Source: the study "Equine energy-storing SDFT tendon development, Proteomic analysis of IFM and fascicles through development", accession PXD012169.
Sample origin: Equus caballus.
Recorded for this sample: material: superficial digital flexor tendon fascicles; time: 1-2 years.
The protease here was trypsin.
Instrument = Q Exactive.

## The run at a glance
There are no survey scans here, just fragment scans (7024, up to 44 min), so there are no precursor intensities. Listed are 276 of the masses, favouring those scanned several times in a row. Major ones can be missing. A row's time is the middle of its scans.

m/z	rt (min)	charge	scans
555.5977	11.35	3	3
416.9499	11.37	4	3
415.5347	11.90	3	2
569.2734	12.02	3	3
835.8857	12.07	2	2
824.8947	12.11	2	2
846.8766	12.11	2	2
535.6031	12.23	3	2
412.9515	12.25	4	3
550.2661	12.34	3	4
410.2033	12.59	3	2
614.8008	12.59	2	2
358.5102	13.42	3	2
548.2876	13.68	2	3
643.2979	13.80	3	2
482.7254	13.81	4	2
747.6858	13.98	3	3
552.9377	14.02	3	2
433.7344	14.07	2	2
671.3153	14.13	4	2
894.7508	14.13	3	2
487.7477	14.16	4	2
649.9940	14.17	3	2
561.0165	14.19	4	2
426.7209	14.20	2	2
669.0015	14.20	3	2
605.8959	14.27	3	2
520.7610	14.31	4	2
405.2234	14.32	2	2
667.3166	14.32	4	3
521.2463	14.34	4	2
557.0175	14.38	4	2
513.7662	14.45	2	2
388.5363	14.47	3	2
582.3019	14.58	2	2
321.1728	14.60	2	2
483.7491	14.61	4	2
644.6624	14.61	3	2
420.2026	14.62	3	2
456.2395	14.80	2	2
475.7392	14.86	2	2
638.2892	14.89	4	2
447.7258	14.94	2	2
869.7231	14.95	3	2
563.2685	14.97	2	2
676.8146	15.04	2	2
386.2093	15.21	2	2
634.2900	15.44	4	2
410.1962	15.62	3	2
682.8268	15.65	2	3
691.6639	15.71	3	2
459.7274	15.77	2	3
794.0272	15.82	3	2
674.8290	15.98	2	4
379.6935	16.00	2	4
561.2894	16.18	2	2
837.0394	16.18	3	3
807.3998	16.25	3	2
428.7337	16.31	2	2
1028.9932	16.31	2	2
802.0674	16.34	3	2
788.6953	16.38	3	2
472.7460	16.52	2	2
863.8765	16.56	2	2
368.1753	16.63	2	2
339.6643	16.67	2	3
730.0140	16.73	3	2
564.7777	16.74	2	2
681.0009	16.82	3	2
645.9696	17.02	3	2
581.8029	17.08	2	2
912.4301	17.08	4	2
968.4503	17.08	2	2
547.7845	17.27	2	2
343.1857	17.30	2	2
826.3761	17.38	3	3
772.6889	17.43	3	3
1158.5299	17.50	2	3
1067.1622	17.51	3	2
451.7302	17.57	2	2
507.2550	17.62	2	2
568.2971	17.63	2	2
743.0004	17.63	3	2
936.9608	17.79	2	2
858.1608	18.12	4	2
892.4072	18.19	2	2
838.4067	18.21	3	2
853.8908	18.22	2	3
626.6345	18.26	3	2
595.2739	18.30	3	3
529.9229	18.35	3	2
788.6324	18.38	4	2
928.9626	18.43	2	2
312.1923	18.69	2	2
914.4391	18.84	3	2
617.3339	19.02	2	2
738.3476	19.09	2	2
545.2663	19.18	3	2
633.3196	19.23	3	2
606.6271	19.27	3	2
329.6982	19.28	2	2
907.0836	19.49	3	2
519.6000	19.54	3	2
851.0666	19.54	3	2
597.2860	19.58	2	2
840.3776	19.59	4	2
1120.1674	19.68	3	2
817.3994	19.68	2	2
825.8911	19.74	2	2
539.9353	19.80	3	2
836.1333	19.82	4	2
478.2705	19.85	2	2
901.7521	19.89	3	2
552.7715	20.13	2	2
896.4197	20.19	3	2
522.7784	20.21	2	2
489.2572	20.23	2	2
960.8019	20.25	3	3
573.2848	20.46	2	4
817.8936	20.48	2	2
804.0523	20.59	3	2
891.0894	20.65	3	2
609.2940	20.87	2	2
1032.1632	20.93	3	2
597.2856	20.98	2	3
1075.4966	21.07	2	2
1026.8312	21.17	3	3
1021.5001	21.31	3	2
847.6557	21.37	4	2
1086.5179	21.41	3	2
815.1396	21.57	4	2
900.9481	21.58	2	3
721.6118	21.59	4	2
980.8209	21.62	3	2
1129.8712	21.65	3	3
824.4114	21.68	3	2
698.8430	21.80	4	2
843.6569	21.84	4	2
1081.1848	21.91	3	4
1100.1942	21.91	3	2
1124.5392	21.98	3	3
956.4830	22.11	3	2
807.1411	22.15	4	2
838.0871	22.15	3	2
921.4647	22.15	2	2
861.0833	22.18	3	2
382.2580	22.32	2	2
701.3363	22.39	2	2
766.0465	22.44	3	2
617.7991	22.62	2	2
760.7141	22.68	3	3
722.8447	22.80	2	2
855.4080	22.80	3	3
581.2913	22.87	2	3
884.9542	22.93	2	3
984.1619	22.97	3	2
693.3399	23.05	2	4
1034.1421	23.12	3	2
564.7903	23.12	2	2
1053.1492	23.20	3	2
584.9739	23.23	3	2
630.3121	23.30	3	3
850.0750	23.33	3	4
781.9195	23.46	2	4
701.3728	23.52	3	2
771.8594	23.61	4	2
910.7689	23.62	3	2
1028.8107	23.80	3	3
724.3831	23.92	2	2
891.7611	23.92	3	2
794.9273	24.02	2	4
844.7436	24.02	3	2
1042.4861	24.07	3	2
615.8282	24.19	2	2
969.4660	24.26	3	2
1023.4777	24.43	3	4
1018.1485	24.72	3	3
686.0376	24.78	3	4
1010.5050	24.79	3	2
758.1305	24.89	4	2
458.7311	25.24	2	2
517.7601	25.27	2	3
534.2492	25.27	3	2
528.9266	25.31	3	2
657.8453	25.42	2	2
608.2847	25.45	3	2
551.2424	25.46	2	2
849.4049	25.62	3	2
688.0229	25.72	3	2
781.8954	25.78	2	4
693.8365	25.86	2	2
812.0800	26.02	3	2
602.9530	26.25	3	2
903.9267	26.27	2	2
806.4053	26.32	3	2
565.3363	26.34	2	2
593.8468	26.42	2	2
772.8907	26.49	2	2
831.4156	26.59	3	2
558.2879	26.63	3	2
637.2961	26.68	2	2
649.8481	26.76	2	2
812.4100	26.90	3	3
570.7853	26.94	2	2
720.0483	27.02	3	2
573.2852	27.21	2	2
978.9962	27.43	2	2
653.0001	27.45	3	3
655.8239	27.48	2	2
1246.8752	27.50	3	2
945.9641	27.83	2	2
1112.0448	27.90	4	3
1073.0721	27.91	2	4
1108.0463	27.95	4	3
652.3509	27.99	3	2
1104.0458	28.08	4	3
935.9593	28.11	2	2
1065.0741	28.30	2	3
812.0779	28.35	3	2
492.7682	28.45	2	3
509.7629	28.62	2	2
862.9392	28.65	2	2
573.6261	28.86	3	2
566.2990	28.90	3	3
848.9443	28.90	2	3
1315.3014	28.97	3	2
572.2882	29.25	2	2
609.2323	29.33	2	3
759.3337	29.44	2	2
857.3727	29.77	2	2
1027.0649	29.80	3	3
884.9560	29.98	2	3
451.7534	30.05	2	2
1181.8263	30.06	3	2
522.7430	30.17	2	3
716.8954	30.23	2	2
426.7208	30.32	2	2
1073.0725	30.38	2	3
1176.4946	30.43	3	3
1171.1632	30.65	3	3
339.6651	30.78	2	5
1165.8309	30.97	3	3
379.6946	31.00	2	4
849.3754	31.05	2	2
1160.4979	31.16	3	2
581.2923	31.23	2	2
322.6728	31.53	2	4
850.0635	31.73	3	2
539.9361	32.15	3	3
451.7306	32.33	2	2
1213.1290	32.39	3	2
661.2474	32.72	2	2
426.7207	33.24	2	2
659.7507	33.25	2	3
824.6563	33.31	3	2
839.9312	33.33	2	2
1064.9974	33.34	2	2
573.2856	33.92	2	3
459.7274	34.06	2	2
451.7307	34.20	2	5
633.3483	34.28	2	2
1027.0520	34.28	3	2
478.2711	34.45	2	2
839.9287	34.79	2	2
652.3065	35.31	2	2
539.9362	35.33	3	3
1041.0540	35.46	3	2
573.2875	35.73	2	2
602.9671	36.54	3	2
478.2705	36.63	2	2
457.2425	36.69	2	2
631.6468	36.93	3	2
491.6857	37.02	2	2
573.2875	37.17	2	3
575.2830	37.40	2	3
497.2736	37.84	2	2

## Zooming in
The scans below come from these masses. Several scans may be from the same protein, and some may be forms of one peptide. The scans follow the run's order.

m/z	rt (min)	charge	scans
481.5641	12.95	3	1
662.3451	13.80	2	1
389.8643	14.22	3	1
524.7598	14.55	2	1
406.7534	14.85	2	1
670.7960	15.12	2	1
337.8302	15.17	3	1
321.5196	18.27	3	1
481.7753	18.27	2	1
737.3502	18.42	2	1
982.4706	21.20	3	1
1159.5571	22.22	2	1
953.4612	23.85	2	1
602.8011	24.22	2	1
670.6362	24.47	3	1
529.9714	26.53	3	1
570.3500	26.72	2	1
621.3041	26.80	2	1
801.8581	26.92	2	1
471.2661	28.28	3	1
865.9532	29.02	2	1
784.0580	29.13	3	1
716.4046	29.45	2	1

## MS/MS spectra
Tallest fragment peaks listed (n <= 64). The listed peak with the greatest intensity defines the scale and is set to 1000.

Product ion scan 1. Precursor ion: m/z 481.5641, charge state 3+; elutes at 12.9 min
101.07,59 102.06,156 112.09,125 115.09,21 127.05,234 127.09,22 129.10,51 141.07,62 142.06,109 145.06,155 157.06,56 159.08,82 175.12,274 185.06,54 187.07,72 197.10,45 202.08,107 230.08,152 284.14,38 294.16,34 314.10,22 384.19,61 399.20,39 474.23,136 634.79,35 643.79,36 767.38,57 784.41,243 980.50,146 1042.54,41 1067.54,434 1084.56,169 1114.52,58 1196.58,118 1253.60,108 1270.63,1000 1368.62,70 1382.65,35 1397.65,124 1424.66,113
Labelled peaks: 175.12 is y1; 399.20 is y3; 634.79 is b12++; 1253.60 is y11-H2O; 112.09 is imm R-NH3
Candidates: {"NGDRDPSSKSHSR": 0.30, "GDRGFP[Oxidation]GP[Oxidation]QGPP[Oxidation]GR": 0.10, "GDRGFP[Oxidation]GPQGP[Oxidation]P[Oxidation]GR": 0.10}

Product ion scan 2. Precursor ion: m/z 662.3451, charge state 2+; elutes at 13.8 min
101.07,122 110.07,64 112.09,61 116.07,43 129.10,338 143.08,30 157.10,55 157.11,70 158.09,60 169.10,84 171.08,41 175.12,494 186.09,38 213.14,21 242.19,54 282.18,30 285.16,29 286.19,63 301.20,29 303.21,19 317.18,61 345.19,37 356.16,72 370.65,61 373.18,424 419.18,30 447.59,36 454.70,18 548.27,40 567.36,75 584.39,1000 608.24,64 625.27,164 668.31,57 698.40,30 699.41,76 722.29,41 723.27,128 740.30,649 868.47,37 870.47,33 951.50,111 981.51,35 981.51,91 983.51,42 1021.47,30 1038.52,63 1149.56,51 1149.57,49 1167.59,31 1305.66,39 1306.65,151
Labelled peaks: 175.12 is y1; 303.21 is y2; 584.39 is y5; 699.41 is y6; 951.50 is y8; 373.18 is b3; 625.27 is b5; 740.30 is b6; 370.65 is b6++; 419.18 is b7++; 454.70 is b8++; 1021.47 is b9; 1149.56 is b10; 157.11 is y1-H2O; 158.09 is y1-NH3; 286.19 is y2-NH3; 567.36 is y5-NH3; 356.16 is b3-NH3; 608.24 is b5-NH3; 722.29 is b6-H2O; 723.27 is b6-NH3; 345.19 is a3; 169.10 is int. PA; 242.19 is int. LK; 282.18 is int. PAL; 110.07 is imm H; 112.09 is imm R-NH3
Candidates: {"RTDHDDPALKR": 0.99}

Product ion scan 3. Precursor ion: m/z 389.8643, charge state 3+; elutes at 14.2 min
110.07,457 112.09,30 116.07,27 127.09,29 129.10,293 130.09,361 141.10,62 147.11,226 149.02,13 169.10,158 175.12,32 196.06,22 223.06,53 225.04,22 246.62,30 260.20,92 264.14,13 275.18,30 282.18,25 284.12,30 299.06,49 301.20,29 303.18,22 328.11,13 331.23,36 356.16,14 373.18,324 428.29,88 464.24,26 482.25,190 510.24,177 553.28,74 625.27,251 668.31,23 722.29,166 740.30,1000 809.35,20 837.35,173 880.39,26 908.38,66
Compared with scan 2, this peptide measures about 156.10 Da lighter. Recurring here: scan 2's b3, b5 and b6. Shifted by that mass: scan 2's y2 to 147.11 (y1 here), y5 to 428.29 (y4 here).
Labelled peaks: 147.11 is y1; 260.20 is y2; 331.23 is y3; 428.29 is y4; 373.18 is b3; 510.24 is b4; 625.27 is b5; 740.30 is b6; 837.35 is b7; 908.38 is b8; 129.10 is y1-H2O; 130.09 is y1-NH3; 356.16 is b3-NH3; 246.62 is b4-H2O++; 722.29 is b6-H2O; 482.25 is a4; 809.35 is a7; 880.39 is a8; 141.10 is int. PA-CO; 169.10 is int. PA; 282.18 is int. PAL; 284.12 is int. DPA; 328.11 is int. DDP; 110.07 is imm H; 112.09 is imm R-NH3
Candidates: {"RTDHDDPALK": 0.99}

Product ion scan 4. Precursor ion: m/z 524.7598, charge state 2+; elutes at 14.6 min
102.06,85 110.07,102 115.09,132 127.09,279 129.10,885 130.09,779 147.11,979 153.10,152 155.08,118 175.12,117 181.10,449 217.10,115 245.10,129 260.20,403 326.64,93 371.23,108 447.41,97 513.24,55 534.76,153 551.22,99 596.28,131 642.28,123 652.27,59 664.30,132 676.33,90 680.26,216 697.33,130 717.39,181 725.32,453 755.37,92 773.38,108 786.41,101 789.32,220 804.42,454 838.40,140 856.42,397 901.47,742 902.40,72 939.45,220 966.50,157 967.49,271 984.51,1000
Labelled peaks: 147.11 is y1; 260.20 is y2; 717.39 is y6; 804.42 is y7; 901.47 is y8; 245.10 is b2; 789.32 is b7; 902.40 is b8; 129.10 is y1-H2O; 130.09 is y1-NH3; 371.23 is y3-H2O; 786.41 is y7-H2O; 181.10 is b2-CH4SO; 596.28 is b6-CH4SO; 725.32 is b7-CH4SO; 838.40 is b8-CH4SO; 217.10 is a2; 513.24 is int. PSGRD; 642.28 is int. PSGRDE; 102.06 is imm E
Candidates: {"M[Oxidation]PSGRDELK": 0.75}

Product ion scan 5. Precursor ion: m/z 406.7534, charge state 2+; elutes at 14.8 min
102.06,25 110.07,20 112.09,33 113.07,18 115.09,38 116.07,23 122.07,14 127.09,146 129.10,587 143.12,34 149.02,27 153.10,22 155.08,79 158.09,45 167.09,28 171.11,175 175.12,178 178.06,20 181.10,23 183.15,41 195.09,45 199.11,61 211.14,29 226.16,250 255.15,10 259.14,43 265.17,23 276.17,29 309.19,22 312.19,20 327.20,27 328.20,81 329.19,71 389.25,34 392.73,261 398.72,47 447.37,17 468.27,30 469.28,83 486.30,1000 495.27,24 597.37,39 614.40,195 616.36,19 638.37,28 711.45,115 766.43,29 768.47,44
Labelled peaks: 175.12 is y1; 276.17 is y2; 389.25 is y3; 486.30 is y4; 614.40 is y5; 711.45 is y6; 199.11 is b2; 327.20 is b3; 158.09 is y1-NH3; 259.14 is y2-NH3; 469.28 is y4-NH3; 597.37 is y5-NH3; 181.10 is b2-H2O; 309.19 is b3-H2O; 171.11 is a2; 183.15 is int. PL-CO; 211.14 is int. PL; 226.16 is int. PK; 312.19 is int. PLT; 112.09 is imm R-NH3
Candidates: {"TPKPLTR": 0.99}

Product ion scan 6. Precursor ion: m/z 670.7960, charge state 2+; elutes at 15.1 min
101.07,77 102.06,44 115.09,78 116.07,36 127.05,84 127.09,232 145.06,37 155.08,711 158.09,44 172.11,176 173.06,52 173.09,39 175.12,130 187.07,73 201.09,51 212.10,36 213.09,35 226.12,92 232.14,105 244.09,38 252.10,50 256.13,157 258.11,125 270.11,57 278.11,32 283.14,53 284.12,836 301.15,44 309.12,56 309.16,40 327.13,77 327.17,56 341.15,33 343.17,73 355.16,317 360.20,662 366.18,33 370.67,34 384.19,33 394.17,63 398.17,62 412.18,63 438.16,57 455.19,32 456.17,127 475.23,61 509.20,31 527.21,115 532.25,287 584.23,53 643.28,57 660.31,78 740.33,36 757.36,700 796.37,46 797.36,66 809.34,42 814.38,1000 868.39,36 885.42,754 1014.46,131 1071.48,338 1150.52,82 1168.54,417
Labelled peaks: 175.12 is y1; 232.14 is y2; 360.20 is y3; 475.23 is y4; 532.25 is y5; 660.31 is y6; 757.36 is y7; 814.38 is y8; 885.42 is y9; 1014.46 is y10; 1071.48 is y11; 1168.54 is y12; 173.06 is b2; 270.11 is b3; 327.13 is b4; 456.17 is b5; 527.21 is b6; 584.23 is b7; 809.34 is b9; 158.09 is y1-NH3; 343.17 is y3-NH3; 643.28 is y6-NH3; 740.33 is y7-NH3; 370.67 is y7-NH3++; 796.37 is y8-H2O; 797.36 is y8-NH3; 868.39 is y9-NH3; 1150.52 is y12-H2O; 252.10 is b3-H2O; 309.12 is b4-H2O; 438.16 is b5-H2O; 509.20 is b6-H2O; 145.06 is a2; 127.09 is int. PG-CO; 155.08 is int. PG; 173.09 is int. EA-CO; 187.07 is int. GE; 201.09 is int. EA; 213.09 is int. DP; 226.12 is int. PQ; 244.09 is int. DQ; 258.11 is int. GEA; 283.14 is int. GPQ; 284.12 is int. PGE; 355.16 is int. PGEA; 398.17 is int. PQGD; 412.18 is int. PGEAG; 101.07 is imm Q; 102.06 is imm E
Candidates: {"GDPGEAGPQGDQGR": 0.99}

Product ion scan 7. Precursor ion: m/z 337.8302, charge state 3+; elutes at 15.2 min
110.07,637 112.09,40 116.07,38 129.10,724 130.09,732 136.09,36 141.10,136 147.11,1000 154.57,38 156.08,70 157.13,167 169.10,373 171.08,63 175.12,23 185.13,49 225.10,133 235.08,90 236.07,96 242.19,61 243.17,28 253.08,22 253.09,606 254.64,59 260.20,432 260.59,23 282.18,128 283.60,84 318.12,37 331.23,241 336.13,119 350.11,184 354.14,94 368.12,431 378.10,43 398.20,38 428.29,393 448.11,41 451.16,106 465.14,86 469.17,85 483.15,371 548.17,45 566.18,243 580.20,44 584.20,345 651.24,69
Compared with scan 3, this peptide measures about 156.10 Da lighter. Shared peaks include scan 3's y1, y2, y3 and y4. Shifted by that mass: that scan's b4 to 354.14 (b3 here), b5 to 469.17 (b4 here), b6 to 584.20 (b5 here).
Labelled peaks: 147.11 is y1; 260.20 is y2; 331.23 is y3; 428.29 is y4; 398.20 is y7++; 354.14 is b3; 469.17 is b4; 584.20 is b5; 129.10 is y1-H2O; 130.09 is y1-NH3; 242.19 is y2-H2O; 243.17 is y2-NH3; 336.13 is b3-H2O; 451.16 is b4-H2O; 566.18 is b5-H2O; 283.60 is b5-H2O++; 141.10 is int. PA-CO; 157.13 is int. AL-CO; 169.10 is int. PA; 185.13 is int. AL; 225.10 is int. DH-CO; 253.09 is int. DH; 282.18 is int. PAL; 368.12 is int. DHD; 483.15 is int. DHDD; 110.07 is imm H
Candidates: {"TDHDDPALK": 0.99}

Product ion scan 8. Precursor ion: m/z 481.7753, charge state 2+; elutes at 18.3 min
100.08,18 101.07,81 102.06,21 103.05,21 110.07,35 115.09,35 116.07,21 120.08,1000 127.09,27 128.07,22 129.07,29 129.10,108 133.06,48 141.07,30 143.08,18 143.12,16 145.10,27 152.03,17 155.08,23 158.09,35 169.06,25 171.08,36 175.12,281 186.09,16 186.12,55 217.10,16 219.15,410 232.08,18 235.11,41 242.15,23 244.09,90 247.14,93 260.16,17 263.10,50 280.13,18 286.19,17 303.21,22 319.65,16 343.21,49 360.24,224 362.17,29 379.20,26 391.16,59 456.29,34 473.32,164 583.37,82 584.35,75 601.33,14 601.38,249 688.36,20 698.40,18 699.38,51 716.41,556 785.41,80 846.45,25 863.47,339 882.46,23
Labelled peaks: 175.12 is y1; 303.21 is y2; 360.24 is y3; 473.32 is y4; 601.38 is y5; 716.41 is y6; 863.47 is y7; 247.14 is b2; 362.17 is b3; 158.09 is y1-NH3; 286.19 is y2-NH3; 343.21 is y3-NH3; 456.29 is y4-NH3; 584.35 is y5-NH3; 698.40 is y6-H2O; 699.38 is y6-NH3; 846.45 is y7-NH3; 219.15 is a2; 186.12 is int. GK; 235.11 is int. FD-CO; 242.15 is int. QI; 244.09 is int. DQ; 263.10 is int. FD; 391.16 is int. FDQ; 101.07 is imm Q; 120.08 is imm F
Candidates: {"VFDQIGKR": 0.99}

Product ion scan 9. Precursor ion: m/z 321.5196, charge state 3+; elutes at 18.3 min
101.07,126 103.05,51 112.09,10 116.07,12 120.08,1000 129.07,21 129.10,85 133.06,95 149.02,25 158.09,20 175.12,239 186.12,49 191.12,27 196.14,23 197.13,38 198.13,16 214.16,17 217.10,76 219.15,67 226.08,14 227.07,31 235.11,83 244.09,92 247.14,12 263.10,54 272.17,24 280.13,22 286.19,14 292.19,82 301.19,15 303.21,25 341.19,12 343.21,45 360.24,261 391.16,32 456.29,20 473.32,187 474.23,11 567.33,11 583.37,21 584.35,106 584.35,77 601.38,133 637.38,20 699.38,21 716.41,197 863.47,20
Same neutral mass as scan 8, in a different charge state and at about the same time. Shared peaks include scan 8's b2, y1, y2, y3, y4, y5, y6 and y7.
Labelled peaks: 175.12 is y1; 303.21 is y2; 360.24 is y3; 473.32 is y4; 601.38 is y5; 301.19 is y5++; 716.41 is y6; 863.47 is y7; 247.14 is b2; 158.09 is y1-NH3; 286.19 is y2-NH3; 343.21 is y3-NH3; 456.29 is y4-NH3; 584.35 is y5-NH3; 699.38 is y6-NH3; 219.15 is a2; 186.12 is int. GK; 235.11 is int. FD-CO; 244.09 is int. DQ; 263.10 is int. FD; 391.16 is int. FDQ; 101.07 is imm Q; 112.09 is imm R-NH3; 120.08 is imm F
Candidates: {"VFDQIGKR": 0.99}

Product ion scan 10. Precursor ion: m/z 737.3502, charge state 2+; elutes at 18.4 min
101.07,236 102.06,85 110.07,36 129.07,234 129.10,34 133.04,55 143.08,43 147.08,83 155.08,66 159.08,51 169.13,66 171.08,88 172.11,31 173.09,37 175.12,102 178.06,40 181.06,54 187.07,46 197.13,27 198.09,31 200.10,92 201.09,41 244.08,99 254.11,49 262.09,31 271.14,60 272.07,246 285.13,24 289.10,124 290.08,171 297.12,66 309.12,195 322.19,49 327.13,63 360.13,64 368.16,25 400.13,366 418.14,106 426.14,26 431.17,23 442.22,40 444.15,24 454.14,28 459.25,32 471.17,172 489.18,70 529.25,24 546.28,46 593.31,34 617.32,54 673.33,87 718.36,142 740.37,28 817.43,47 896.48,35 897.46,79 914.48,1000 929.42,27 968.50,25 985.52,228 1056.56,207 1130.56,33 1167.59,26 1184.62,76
Labelled peaks: 175.12 is y1; 322.19 is y2; 459.25 is y3; 546.28 is y4; 617.32 is y5; 718.36 is y6; 817.43 is y7; 914.48 is y8; 985.52 is y9; 1056.56 is y10; 1184.62 is y11; 290.08 is b2; 418.14 is b3; 489.18 is b4; 442.22 is y3-NH3; 529.25 is y4-NH3; 896.48 is y8-H2O; 897.46 is y8-NH3; 968.50 is y9-NH3; 1167.59 is y11-NH3; 272.07 is b2-H2O; 400.13 is b3-H2O; 471.17 is b4-H2O; 102.06 is a1; 262.09 is a2; 143.08 is int. AA; 155.08 is int. TA-H2O; 159.08 is int. AS; 169.13 is int. PV-CO; 172.11 is int. QA-CO; 173.09 is int. TA; 197.13 is int. PV; 200.10 is int. QA; 271.14 is int. QAA; 285.13 is int. HF; 289.10 is int. C[Carbamidomethyl]Q; 360.13 is int. C[Carbamidomethyl]QA; 431.17 is int. C[Carbamidomethyl]QAA; 593.31 is int. PVTASH; 101.07 is imm Q; 110.07 is imm H; 133.04 is imm C(cam)
Candidates: {"EC[Carbamidomethyl]QAAPVTASHFR": 0.99}

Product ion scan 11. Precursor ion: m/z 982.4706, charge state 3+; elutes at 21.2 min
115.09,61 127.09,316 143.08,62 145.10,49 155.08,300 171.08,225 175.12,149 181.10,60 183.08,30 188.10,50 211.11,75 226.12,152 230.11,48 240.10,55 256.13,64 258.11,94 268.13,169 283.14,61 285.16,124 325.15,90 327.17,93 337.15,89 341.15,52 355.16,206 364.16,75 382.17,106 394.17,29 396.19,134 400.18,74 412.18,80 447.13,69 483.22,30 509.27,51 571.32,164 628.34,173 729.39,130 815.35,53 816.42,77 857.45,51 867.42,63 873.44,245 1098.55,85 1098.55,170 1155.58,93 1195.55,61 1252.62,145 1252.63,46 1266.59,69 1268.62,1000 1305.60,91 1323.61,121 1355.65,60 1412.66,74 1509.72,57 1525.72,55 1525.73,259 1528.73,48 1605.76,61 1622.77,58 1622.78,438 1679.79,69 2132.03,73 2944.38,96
Labelled peaks: 175.12 is y1; 571.32 is y5; 628.34 is y6; 729.39 is y7; 816.42 is y8; 873.44 is y9; 1098.55 is y11; 1155.58 is y12; 1268.62 is y13; 1355.65 is y14; 1412.66 is y15; 1525.73 is y16; 1622.78 is y17; 1679.79 is y18; 155.08 is b2; 256.13 is b3; 400.18 is b5; 815.35 is b10; 1195.55 is b14; 1266.59 is b15; 1323.61 is b16; 1605.76 is y17-NH3; 382.17 is b5-H2O; 1305.60 is b16-H2O; 127.09 is a2; 143.08 is int. P[Oxidation]G-CO; 171.08 is int. P[Oxidation]G; 211.11 is int. PP[Oxidation]; 226.12 is int. PQ; 240.10 is int. GSP[Oxidation]-H2O; 258.11 is int. GSP[Oxidation]; 268.13 is int. GPP[Oxidation]; 283.14 is int. GPQ; 325.15 is int. GPP[Oxidation]G; 341.15 is int. GP[Oxidation]P[Oxidation]G; 355.16 is int. SGPP[Oxidation]; 396.19 is int. P[Oxidation]GPQ; 509.27 is int. PP[Oxidation]GLAG
Candidates: {"GPTGSP[Oxidation]GTSGPP[Oxidation]GLAGPP[Oxidation]GSP[Oxidation]GPQGSTGP[Oxidation]P[Oxidation]GIR": 0.70}

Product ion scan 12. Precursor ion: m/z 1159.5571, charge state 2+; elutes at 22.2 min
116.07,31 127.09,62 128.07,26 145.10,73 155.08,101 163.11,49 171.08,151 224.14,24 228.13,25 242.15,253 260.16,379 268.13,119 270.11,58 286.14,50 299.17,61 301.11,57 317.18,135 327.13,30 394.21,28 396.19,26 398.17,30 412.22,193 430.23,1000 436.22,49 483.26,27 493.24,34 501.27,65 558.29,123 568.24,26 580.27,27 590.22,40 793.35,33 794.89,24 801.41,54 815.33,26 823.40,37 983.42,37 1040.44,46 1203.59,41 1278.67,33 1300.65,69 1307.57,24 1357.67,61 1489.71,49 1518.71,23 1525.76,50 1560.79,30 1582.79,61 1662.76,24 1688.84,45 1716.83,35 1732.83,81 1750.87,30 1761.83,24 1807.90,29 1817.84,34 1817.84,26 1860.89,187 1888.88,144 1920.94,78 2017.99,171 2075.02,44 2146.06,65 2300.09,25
Labelled peaks: 260.16 is y2; 317.18 is y3; 430.23 is y4; 580.27 is y12++; 1807.90 is y19; 1888.88 is b21; 242.15 is y2-H2O; 299.17 is y3-H2O; 412.22 is y4-H2O; 1860.89 is a21; 268.13 is int. GPP[Oxidation]; 286.14 is int. VGE; 301.11 is int. GEN
Candidates: {"AGMPGPP[Oxidation]GPVGPKGENGSVGEP[Oxidation]GP[Oxidation]K": 0.30}

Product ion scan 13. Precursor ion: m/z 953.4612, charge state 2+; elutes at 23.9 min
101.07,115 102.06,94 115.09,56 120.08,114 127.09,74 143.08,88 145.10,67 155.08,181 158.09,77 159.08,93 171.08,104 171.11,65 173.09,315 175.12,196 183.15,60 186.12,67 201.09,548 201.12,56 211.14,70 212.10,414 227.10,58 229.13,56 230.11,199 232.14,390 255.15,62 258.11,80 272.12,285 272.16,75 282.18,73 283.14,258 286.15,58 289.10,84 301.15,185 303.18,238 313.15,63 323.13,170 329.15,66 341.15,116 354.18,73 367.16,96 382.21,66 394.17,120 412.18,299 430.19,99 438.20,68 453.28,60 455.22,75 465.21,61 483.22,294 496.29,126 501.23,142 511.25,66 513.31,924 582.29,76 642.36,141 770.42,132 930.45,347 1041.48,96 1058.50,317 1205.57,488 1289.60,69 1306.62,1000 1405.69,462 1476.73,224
Labelled peaks: 175.12 is y1; 232.14 is y2; 303.18 is y3; 513.31 is y5; 642.36 is y6; 770.42 is y7; 930.45 is y8; 1058.50 is y9; 1205.57 is y10; 1306.62 is y11; 1405.69 is y12; 1476.73 is y13; 201.09 is b2; 272.12 is b3; 329.15 is b4; 430.19 is b5; 501.23 is b6; 158.09 is y1-NH3; 286.15 is y3-NH3; 496.29 is y5-NH3; 1041.48 is y9-NH3; 1289.60 is y11-NH3; 412.18 is b5-H2O; 483.22 is b6-H2O; 582.29 is b7-H2O; 173.09 is a2; 301.15 is a4; 159.08 is int. GT; 171.11 is int. AV; 183.15 is int. PL-CO; 201.12 is int. VT; 211.14 is int. PL; 212.10 is int. AGT-H2O; 227.10 is int. EP; 230.11 is int. AGT; 258.11 is int. QE; 272.16 is int. TAV; 282.18 is int. PLA; 289.10 is int. QC[Carbamidomethyl]; 101.07 is imm Q; 102.06 is imm E; 120.08 is imm F
Candidates: {"AEAGTAVTFQC[Carbamidomethyl]QEPLAGR": 0.99}

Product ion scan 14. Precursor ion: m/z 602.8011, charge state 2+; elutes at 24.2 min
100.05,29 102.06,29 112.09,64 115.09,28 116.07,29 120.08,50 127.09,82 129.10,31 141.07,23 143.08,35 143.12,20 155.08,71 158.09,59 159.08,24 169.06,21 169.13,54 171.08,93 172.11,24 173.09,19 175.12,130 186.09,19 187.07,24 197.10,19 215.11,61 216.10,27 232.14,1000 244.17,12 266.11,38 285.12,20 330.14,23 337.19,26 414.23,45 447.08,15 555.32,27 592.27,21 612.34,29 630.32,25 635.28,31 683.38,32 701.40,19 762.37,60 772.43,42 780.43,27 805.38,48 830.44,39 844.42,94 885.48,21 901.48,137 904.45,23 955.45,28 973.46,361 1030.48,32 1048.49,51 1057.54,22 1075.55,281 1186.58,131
Labelled peaks: no ion series assigned
Candidates: no peptide assigned

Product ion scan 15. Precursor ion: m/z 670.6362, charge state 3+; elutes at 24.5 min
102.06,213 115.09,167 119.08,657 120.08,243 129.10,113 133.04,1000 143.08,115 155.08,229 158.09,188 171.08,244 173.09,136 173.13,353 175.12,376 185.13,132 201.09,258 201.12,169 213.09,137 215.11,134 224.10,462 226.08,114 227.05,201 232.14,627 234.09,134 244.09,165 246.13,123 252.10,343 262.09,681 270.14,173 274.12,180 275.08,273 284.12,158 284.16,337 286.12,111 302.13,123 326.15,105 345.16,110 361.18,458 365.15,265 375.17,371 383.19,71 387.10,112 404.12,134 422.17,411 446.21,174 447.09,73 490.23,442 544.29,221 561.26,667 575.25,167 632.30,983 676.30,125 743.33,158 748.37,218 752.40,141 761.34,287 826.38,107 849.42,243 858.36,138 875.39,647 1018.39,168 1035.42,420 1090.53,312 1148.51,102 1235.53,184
Labelled peaks: 175.12 is y1; 232.14 is y2; 361.18 is y3; 490.23 is y4; 561.26 is y5; 632.30 is y6; 761.34 is y7; 875.39 is y8; 1035.42 is y9; 1148.51 is y10; 1235.53 is y11; 262.09 is b2; 375.17 is b3; 446.21 is b4; 575.25 is b5; 676.30 is b6; 158.09 is y1-NH3; 215.11 is y2-NH3; 743.33 is y7-H2O; 858.36 is y8-NH3; 1018.39 is y9-NH3; 234.09 is a2; 115.09 is int. AA-CO; 143.08 is int. AA; 173.09 is int. AE-CO; 173.13 is int. TV-CO; 185.13 is int. LA; 201.09 is int. AE; 201.12 is int. TV; 226.08 is int. NE-H2O; 244.09 is int. NE; 246.13 is int. C[Carbamidomethyl]L-CO; 274.12 is int. C[Carbamidomethyl]L; 275.08 is int. C[Carbamidomethyl]N; 284.12 is int. AET-H2O; 302.13 is int. AET; 345.16 is int. C[Carbamidomethyl]LA; 404.12 is int. C[Carbamidomethyl]NE; 102.06 is imm E; 133.04 is imm C(cam)
Candidates: {"TC[Carbamidomethyl]LAETVSLC[Carbamidomethyl]NEAAEEGR": 0.99}

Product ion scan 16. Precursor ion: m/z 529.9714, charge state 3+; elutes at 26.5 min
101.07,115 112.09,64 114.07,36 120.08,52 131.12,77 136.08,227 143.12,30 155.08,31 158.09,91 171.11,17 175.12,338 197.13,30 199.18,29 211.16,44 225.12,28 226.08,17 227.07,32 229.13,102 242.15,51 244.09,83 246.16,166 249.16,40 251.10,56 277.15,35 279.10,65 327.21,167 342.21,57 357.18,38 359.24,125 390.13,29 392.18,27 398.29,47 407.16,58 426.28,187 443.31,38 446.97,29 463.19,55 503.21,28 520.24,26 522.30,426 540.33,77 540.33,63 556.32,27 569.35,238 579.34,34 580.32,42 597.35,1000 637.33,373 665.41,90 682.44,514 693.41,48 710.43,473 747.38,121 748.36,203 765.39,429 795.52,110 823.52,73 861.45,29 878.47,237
Labelled peaks: 175.12 is y1; 246.16 is y2; 359.24 is y3; 522.30 is y4; 637.33 is y5; 765.39 is y6; 878.47 is y7; 327.21 is b3; 426.28 is b4; 540.33 is b5; 597.35 is b6; 710.43 is b7; 823.52 is b8; 158.09 is y1-NH3; 229.13 is y2-NH3; 342.21 is y3-NH3; 747.38 is y6-H2O; 748.36 is y6-NH3; 861.45 is y7-NH3; 120.08 is b2-NH3++; 579.34 is b6-H2O; 580.32 is b6-NH3; 693.41 is b7-NH3; 398.29 is a4; 569.35 is a6; 682.44 is a7; 795.52 is a8; 143.12 is int. VA-CO; 171.11 is int. VA; 242.15 is int. LQ; 244.09 is int. QD; 249.16 is int. YL-CO; 251.10 is int. DY-CO; 277.15 is int. YL; 279.10 is int. DY; 357.18 is int. LQD; 392.18 is int. DYL; 407.16 is int. QDY; 520.24 is int. LQDY; 101.07 is imm Q; 112.09 is imm R-NH3; 136.08 is imm Y
Candidates: {"RVAVNGLLQDYLAR": 0.99}

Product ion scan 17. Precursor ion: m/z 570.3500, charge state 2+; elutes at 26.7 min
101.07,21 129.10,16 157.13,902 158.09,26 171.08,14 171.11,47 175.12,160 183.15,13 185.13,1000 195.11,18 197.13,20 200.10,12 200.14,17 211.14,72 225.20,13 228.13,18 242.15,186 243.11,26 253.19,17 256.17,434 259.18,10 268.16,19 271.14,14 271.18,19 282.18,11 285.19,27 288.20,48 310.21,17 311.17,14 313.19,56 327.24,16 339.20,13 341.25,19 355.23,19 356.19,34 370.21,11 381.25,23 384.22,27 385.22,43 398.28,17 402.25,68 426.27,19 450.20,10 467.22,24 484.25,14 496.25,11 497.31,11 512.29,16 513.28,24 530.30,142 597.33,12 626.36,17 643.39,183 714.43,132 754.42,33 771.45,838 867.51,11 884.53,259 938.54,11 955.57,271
Labelled peaks: 175.12 is y1; 288.20 is y2; 402.25 is y3; 530.30 is y4; 643.39 is y5; 714.43 is y6; 771.45 is y7; 884.53 is y8; 955.57 is y9; 185.13 is b2; 256.17 is b3; 426.27 is b5; 497.31 is b6; 158.09 is y1-NH3; 271.18 is y2-NH3; 385.22 is y3-NH3; 512.29 is y4-H2O; 513.28 is y4-NH3; 626.36 is y5-NH3; 754.42 is y7-NH3; 867.51 is y8-NH3; 938.54 is y9-NH3; 157.13 is a2; 398.28 is a5; 171.11 is int. LG; 200.14 is int. NI-CO; 228.13 is int. NI; 242.15 is int. LQ; 243.11 is int. QN; 313.19 is int. ALQ; 355.23 is int. LALG; 356.19 is int. LQN; 370.21 is int. GALQ; 101.07 is imm Q
Candidates: {"ALALGALQNIR": 0.99}

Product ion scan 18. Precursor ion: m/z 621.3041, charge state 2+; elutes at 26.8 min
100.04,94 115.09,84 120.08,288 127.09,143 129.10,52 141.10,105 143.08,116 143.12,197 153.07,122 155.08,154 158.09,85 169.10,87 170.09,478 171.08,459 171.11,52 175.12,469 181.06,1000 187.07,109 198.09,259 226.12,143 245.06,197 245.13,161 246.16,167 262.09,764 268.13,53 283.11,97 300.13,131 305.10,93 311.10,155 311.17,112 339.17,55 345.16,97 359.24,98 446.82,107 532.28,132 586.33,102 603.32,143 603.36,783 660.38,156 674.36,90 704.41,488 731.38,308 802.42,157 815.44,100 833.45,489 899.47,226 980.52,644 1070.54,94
Labelled peaks: 175.12 is y1; 246.16 is y2; 359.24 is y3; 603.36 is y5; 704.41 is y6; 833.45 is y7; 980.52 is y8; 262.09 is b2; 158.09 is y1-NH3; 586.33 is y5-NH3; 815.44 is y7-H2O; 198.09 is b2-CH4SO; 245.06 is b2-NH3; 345.16 is b3-CH4SO; 245.13 is int. PF; 120.08 is imm F
Candidates: {"NM[Oxidation]FETPFLAR": 0.99}

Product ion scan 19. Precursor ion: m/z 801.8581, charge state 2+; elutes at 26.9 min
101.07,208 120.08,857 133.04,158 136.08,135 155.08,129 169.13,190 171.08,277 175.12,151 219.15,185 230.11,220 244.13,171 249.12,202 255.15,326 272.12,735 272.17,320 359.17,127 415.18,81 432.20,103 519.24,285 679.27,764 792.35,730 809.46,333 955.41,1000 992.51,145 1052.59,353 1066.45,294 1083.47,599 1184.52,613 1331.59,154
Labelled peaks: 175.12 is y1; 272.17 is y2; 432.20 is y3; 519.24 is y4; 679.27 is y5; 792.35 is y6; 955.41 is y7; 1083.47 is y8; 1184.52 is y9; 272.12 is b3; 255.15 is y2-NH3; 415.18 is y3-NH3; 244.13 is a3; 230.11 is int. TQ; 249.12 is int. FT; 101.07 is imm Q; 120.08 is imm F; 133.04 is imm C(cam); 136.08 is imm Y
Candidates: {"GDVFTQYIC[Carbamidomethyl]SC[Carbamidomethyl]PR": 0.99}

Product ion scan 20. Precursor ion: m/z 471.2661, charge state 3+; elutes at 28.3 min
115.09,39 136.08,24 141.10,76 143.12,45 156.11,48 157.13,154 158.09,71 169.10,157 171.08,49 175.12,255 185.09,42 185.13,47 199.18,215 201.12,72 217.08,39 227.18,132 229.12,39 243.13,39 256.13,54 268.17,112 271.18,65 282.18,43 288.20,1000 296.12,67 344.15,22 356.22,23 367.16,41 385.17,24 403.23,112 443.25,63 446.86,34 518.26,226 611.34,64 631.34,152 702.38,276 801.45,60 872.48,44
Labelled peaks: 175.12 is y1; 288.20 is y2; 403.23 is y3; 518.26 is y4; 631.34 is y5; 702.38 is y6; 801.45 is y7; 872.48 is y8; 227.18 is b2; 356.22 is b3; 443.25 is b4; 611.34 is b6; 158.09 is y1-NH3; 271.18 is y2-NH3; 199.18 is a2; 141.10 is int. PA-CO; 157.13 is int. AL-CO; 169.10 is int. PA; 185.09 is int. SP; 185.13 is int. AL; 201.12 is int. LD-CO; 217.08 is int. ES; 229.12 is int. LD; 243.13 is int. LE; 256.13 is int. SPA; 268.17 is int. PAV; 344.15 is int. LDD; 385.17 is int. ESPA
Candidates: {"LLESPAVALDDIR": 0.99}

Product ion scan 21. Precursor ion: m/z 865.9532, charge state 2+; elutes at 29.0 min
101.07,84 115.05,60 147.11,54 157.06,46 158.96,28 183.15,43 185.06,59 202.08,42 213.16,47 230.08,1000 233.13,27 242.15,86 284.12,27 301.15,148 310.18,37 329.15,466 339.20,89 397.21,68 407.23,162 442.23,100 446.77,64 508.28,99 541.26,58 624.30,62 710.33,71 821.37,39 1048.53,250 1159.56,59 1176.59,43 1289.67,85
Labelled peaks: 147.11 is y1; 310.18 is y2; 407.23 is y3; 508.28 is y4; 710.33 is y6; 1048.53 is y9; 1176.59 is y10; 1289.67 is y11; 230.08 is b2; 329.15 is b3; 442.23 is b4; 821.37 is y7-NH3; 1159.56 is y10-NH3; 202.08 is a2; 301.15 is a3; 213.16 is int. VI; 242.15 is int. LQ; 339.20 is int. LQP; 541.26 is int. PLQSD; 101.07 is imm Q
Candidates: {"N[Deamidated]NVILQPLQSDTPYK": 0.50, "NN[Deamidated]VILQPLQSDTPYK": 0.50}

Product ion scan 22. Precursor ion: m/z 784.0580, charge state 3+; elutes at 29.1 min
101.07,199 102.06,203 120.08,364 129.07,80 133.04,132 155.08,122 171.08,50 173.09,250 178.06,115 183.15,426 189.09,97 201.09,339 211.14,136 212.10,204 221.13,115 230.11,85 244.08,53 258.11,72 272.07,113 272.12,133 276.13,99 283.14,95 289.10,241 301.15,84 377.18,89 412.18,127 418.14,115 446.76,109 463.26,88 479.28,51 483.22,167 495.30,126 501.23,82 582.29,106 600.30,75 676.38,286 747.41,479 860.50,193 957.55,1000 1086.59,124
Relative to scan 13, the neutral mass is about 444.24 Da heavier. Recurring here: scan 13's b2, b3 and b6. Shifted by that mass: scan 13's y2 to 676.38 (y6 here), y3 to 747.41 (y7 here), y5 to 957.55 (y9 here), y6 to 1086.59 (y10 here).
Labelled peaks: 463.26 is y4; 676.38 is y6; 747.41 is y7; 860.50 is y8; 957.55 is y9; 479.28 is y9++; 1086.59 is y10; 201.09 is b2; 272.12 is b3; 501.23 is b6; 600.30 is b7; 412.18 is b5-H2O; 483.22 is b6-H2O; 582.29 is b7-H2O; 173.09 is a2; 129.07 is int. AG; 183.15 is int. PL-CO; 211.14 is int. PL; 212.10 is int. AGT-H2O; 230.11 is int. AGT; 258.11 is int. QE; 276.13 is int. FQ; 289.10 is int. QC[Carbamidomethyl]; 301.15 is int. AGTA; 377.18 is int. TFQ; 418.14 is int. C[Carbamidomethyl]QE; 495.30 is int. PLAGR; 101.07 is imm Q; 102.06 is imm E; 120.08 is imm F; 133.04 is imm C(cam)
Candidates: {"AEAGTAVTFQC[Carbamidomethyl]QEPLAGRPSLF": 0.90}

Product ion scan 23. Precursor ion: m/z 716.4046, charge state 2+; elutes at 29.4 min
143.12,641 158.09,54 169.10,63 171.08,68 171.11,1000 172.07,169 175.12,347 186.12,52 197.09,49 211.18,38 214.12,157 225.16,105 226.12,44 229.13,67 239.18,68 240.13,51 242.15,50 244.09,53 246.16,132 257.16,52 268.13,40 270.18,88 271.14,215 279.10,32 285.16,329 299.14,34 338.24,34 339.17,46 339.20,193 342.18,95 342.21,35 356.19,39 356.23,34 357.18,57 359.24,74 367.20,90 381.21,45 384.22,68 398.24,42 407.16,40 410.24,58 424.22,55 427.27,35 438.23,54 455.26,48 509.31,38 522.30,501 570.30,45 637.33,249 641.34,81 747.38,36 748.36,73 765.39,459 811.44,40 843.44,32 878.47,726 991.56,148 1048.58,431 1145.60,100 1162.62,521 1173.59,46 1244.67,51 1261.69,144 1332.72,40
Compared with scan 16, the neutral mass is about 156.10 Da lighter. The peaks in common include scan 16's y1, y2, y3, y4, y5, y6 and y7. Moved by the same mass: scan 16's b3 to 171.11 (b2 here), b4 to 270.18 (b3 here), b5 to 384.22 (b4 here).
Labelled peaks: 175.12 is y1; 246.16 is y2; 359.24 is y3; 522.30 is y4; 637.33 is y5; 765.39 is y6; 878.47 is y7; 991.56 is y8; 1048.58 is y9; 1162.62 is y10; 1261.69 is y11; 1332.72 is y12; 171.11 is b2; 270.18 is b3; 384.22 is b4; 158.09 is y1-NH3; 229.13 is y2-NH3; 342.21 is y3-NH3; 747.38 is y6-H2O; 748.36 is y6-NH3; 1145.60 is y10-NH3; 1244.67 is y11-NH3; 367.20 is b4-NH3; 424.22 is b5-NH3; 143.12 is a2; 356.23 is a4; 172.07 is int. NG; 186.12 is int. VN-CO; 214.12 is int. VN; 242.15 is int. LQ; 244.09 is int. QD; 271.14 is int. VNG; 279.10 is int. DY; 285.16 is int. AVN; 342.18 is int. AVNG; 357.18 is int. LQD; 398.24 is int. NGLL; 407.16 is int. QDY
Candidates: {"VAVNGLLQDYLAR": 0.99}

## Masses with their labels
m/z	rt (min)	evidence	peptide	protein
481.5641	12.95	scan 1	NGDRDPSSKSHSR (only a guess)	-
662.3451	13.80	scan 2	RTDHDDPALKR	CILP2
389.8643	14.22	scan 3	RTDHDDPALK	CILP2
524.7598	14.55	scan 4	M[Oxidation]PSGRDELK (uncertain)	COL6A1, if the peptide is right
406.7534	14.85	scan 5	TPKPLTR	CILP
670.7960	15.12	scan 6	GDPGEAGPQGDQGR	COL6A1
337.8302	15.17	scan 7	TDHDDPALK	CILP2
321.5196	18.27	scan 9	VFDQIGKR	CAT
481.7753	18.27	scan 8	VFDQIGKR	CAT
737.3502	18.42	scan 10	EC[Carbamidomethyl]QAAPVTASHFR	CILP2
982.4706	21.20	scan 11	GPTGSP[Oxidation]GTSGPP[Oxidation]GLAGPP[Oxidation]GSP[Oxidation]GPQGSTGP[Oxidation]P[Oxidation]GIR (uncertain)	COL5A2, if the peptide is right
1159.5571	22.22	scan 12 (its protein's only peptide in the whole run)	AGMPGPP[Oxidation]GPVGPKGENGSVGEP[Oxidation]GP[Oxidation]K (only a guess)	SFTPD, if the peptide is right (rests on one peptide)
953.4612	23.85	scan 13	AEAGTAVTFQC[Carbamidomethyl]QEPLAGR	CILP2
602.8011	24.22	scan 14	not assigned	-
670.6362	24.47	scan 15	TC[Carbamidomethyl]LAETVSLC[Carbamidomethyl]NEAAEEGR	CILP
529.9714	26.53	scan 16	RVAVNGLLQDYLAR	CILP2
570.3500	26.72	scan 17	ALALGALQNIR	COL12A1
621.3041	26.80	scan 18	NM[Oxidation]FETPFLAR	MFGE8
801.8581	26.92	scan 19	GDVFTQYIC[Carbamidomethyl]SC[Carbamidomethyl]PR	MFGE8
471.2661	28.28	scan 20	LLESPAVALDDIR	CILP2
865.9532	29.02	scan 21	N[Deamidated]NVILQPLQSDTPYK (site uncertain)	COL12A1
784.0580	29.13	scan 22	AEAGTAVTFQC[Carbamidomethyl]QEPLAGRPSLF	CILP2
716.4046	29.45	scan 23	VAVNGLLQDYLAR	CILP2

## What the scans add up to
- Scans 2, 3, 7, 10, 13, 16, 20, 22 and 23: 9 peptides of Cartilage intermediate layer protein 2 (CILP2, F7CCP9). These scans cover residues 847-857, 887-899, 1021-1034, 1095-1116 and 1119-1131 of its 1157 residues.
- Scans 5 and 15: 2 peptides of Cartilage intermediate layer protein (CILP, F7C2J3). These scans cover residues 187-204 and 260-266 of its 1195 residues.
- Scans 17 and 21: 2 peptides of Collagen alpha-1(XII) chain (COL12A1, A0A3Q2HPX3). These scans cover residues 2080-2094 and 2387-2397 of its 3120 residues.
- Scans 18 and 19: 2 peptides of Milk fat globule EGF and factor V/VIII domain containing (MFGE8, F7B0S3). These scans cover residues 161-173 and 472-481 of its 503 residues.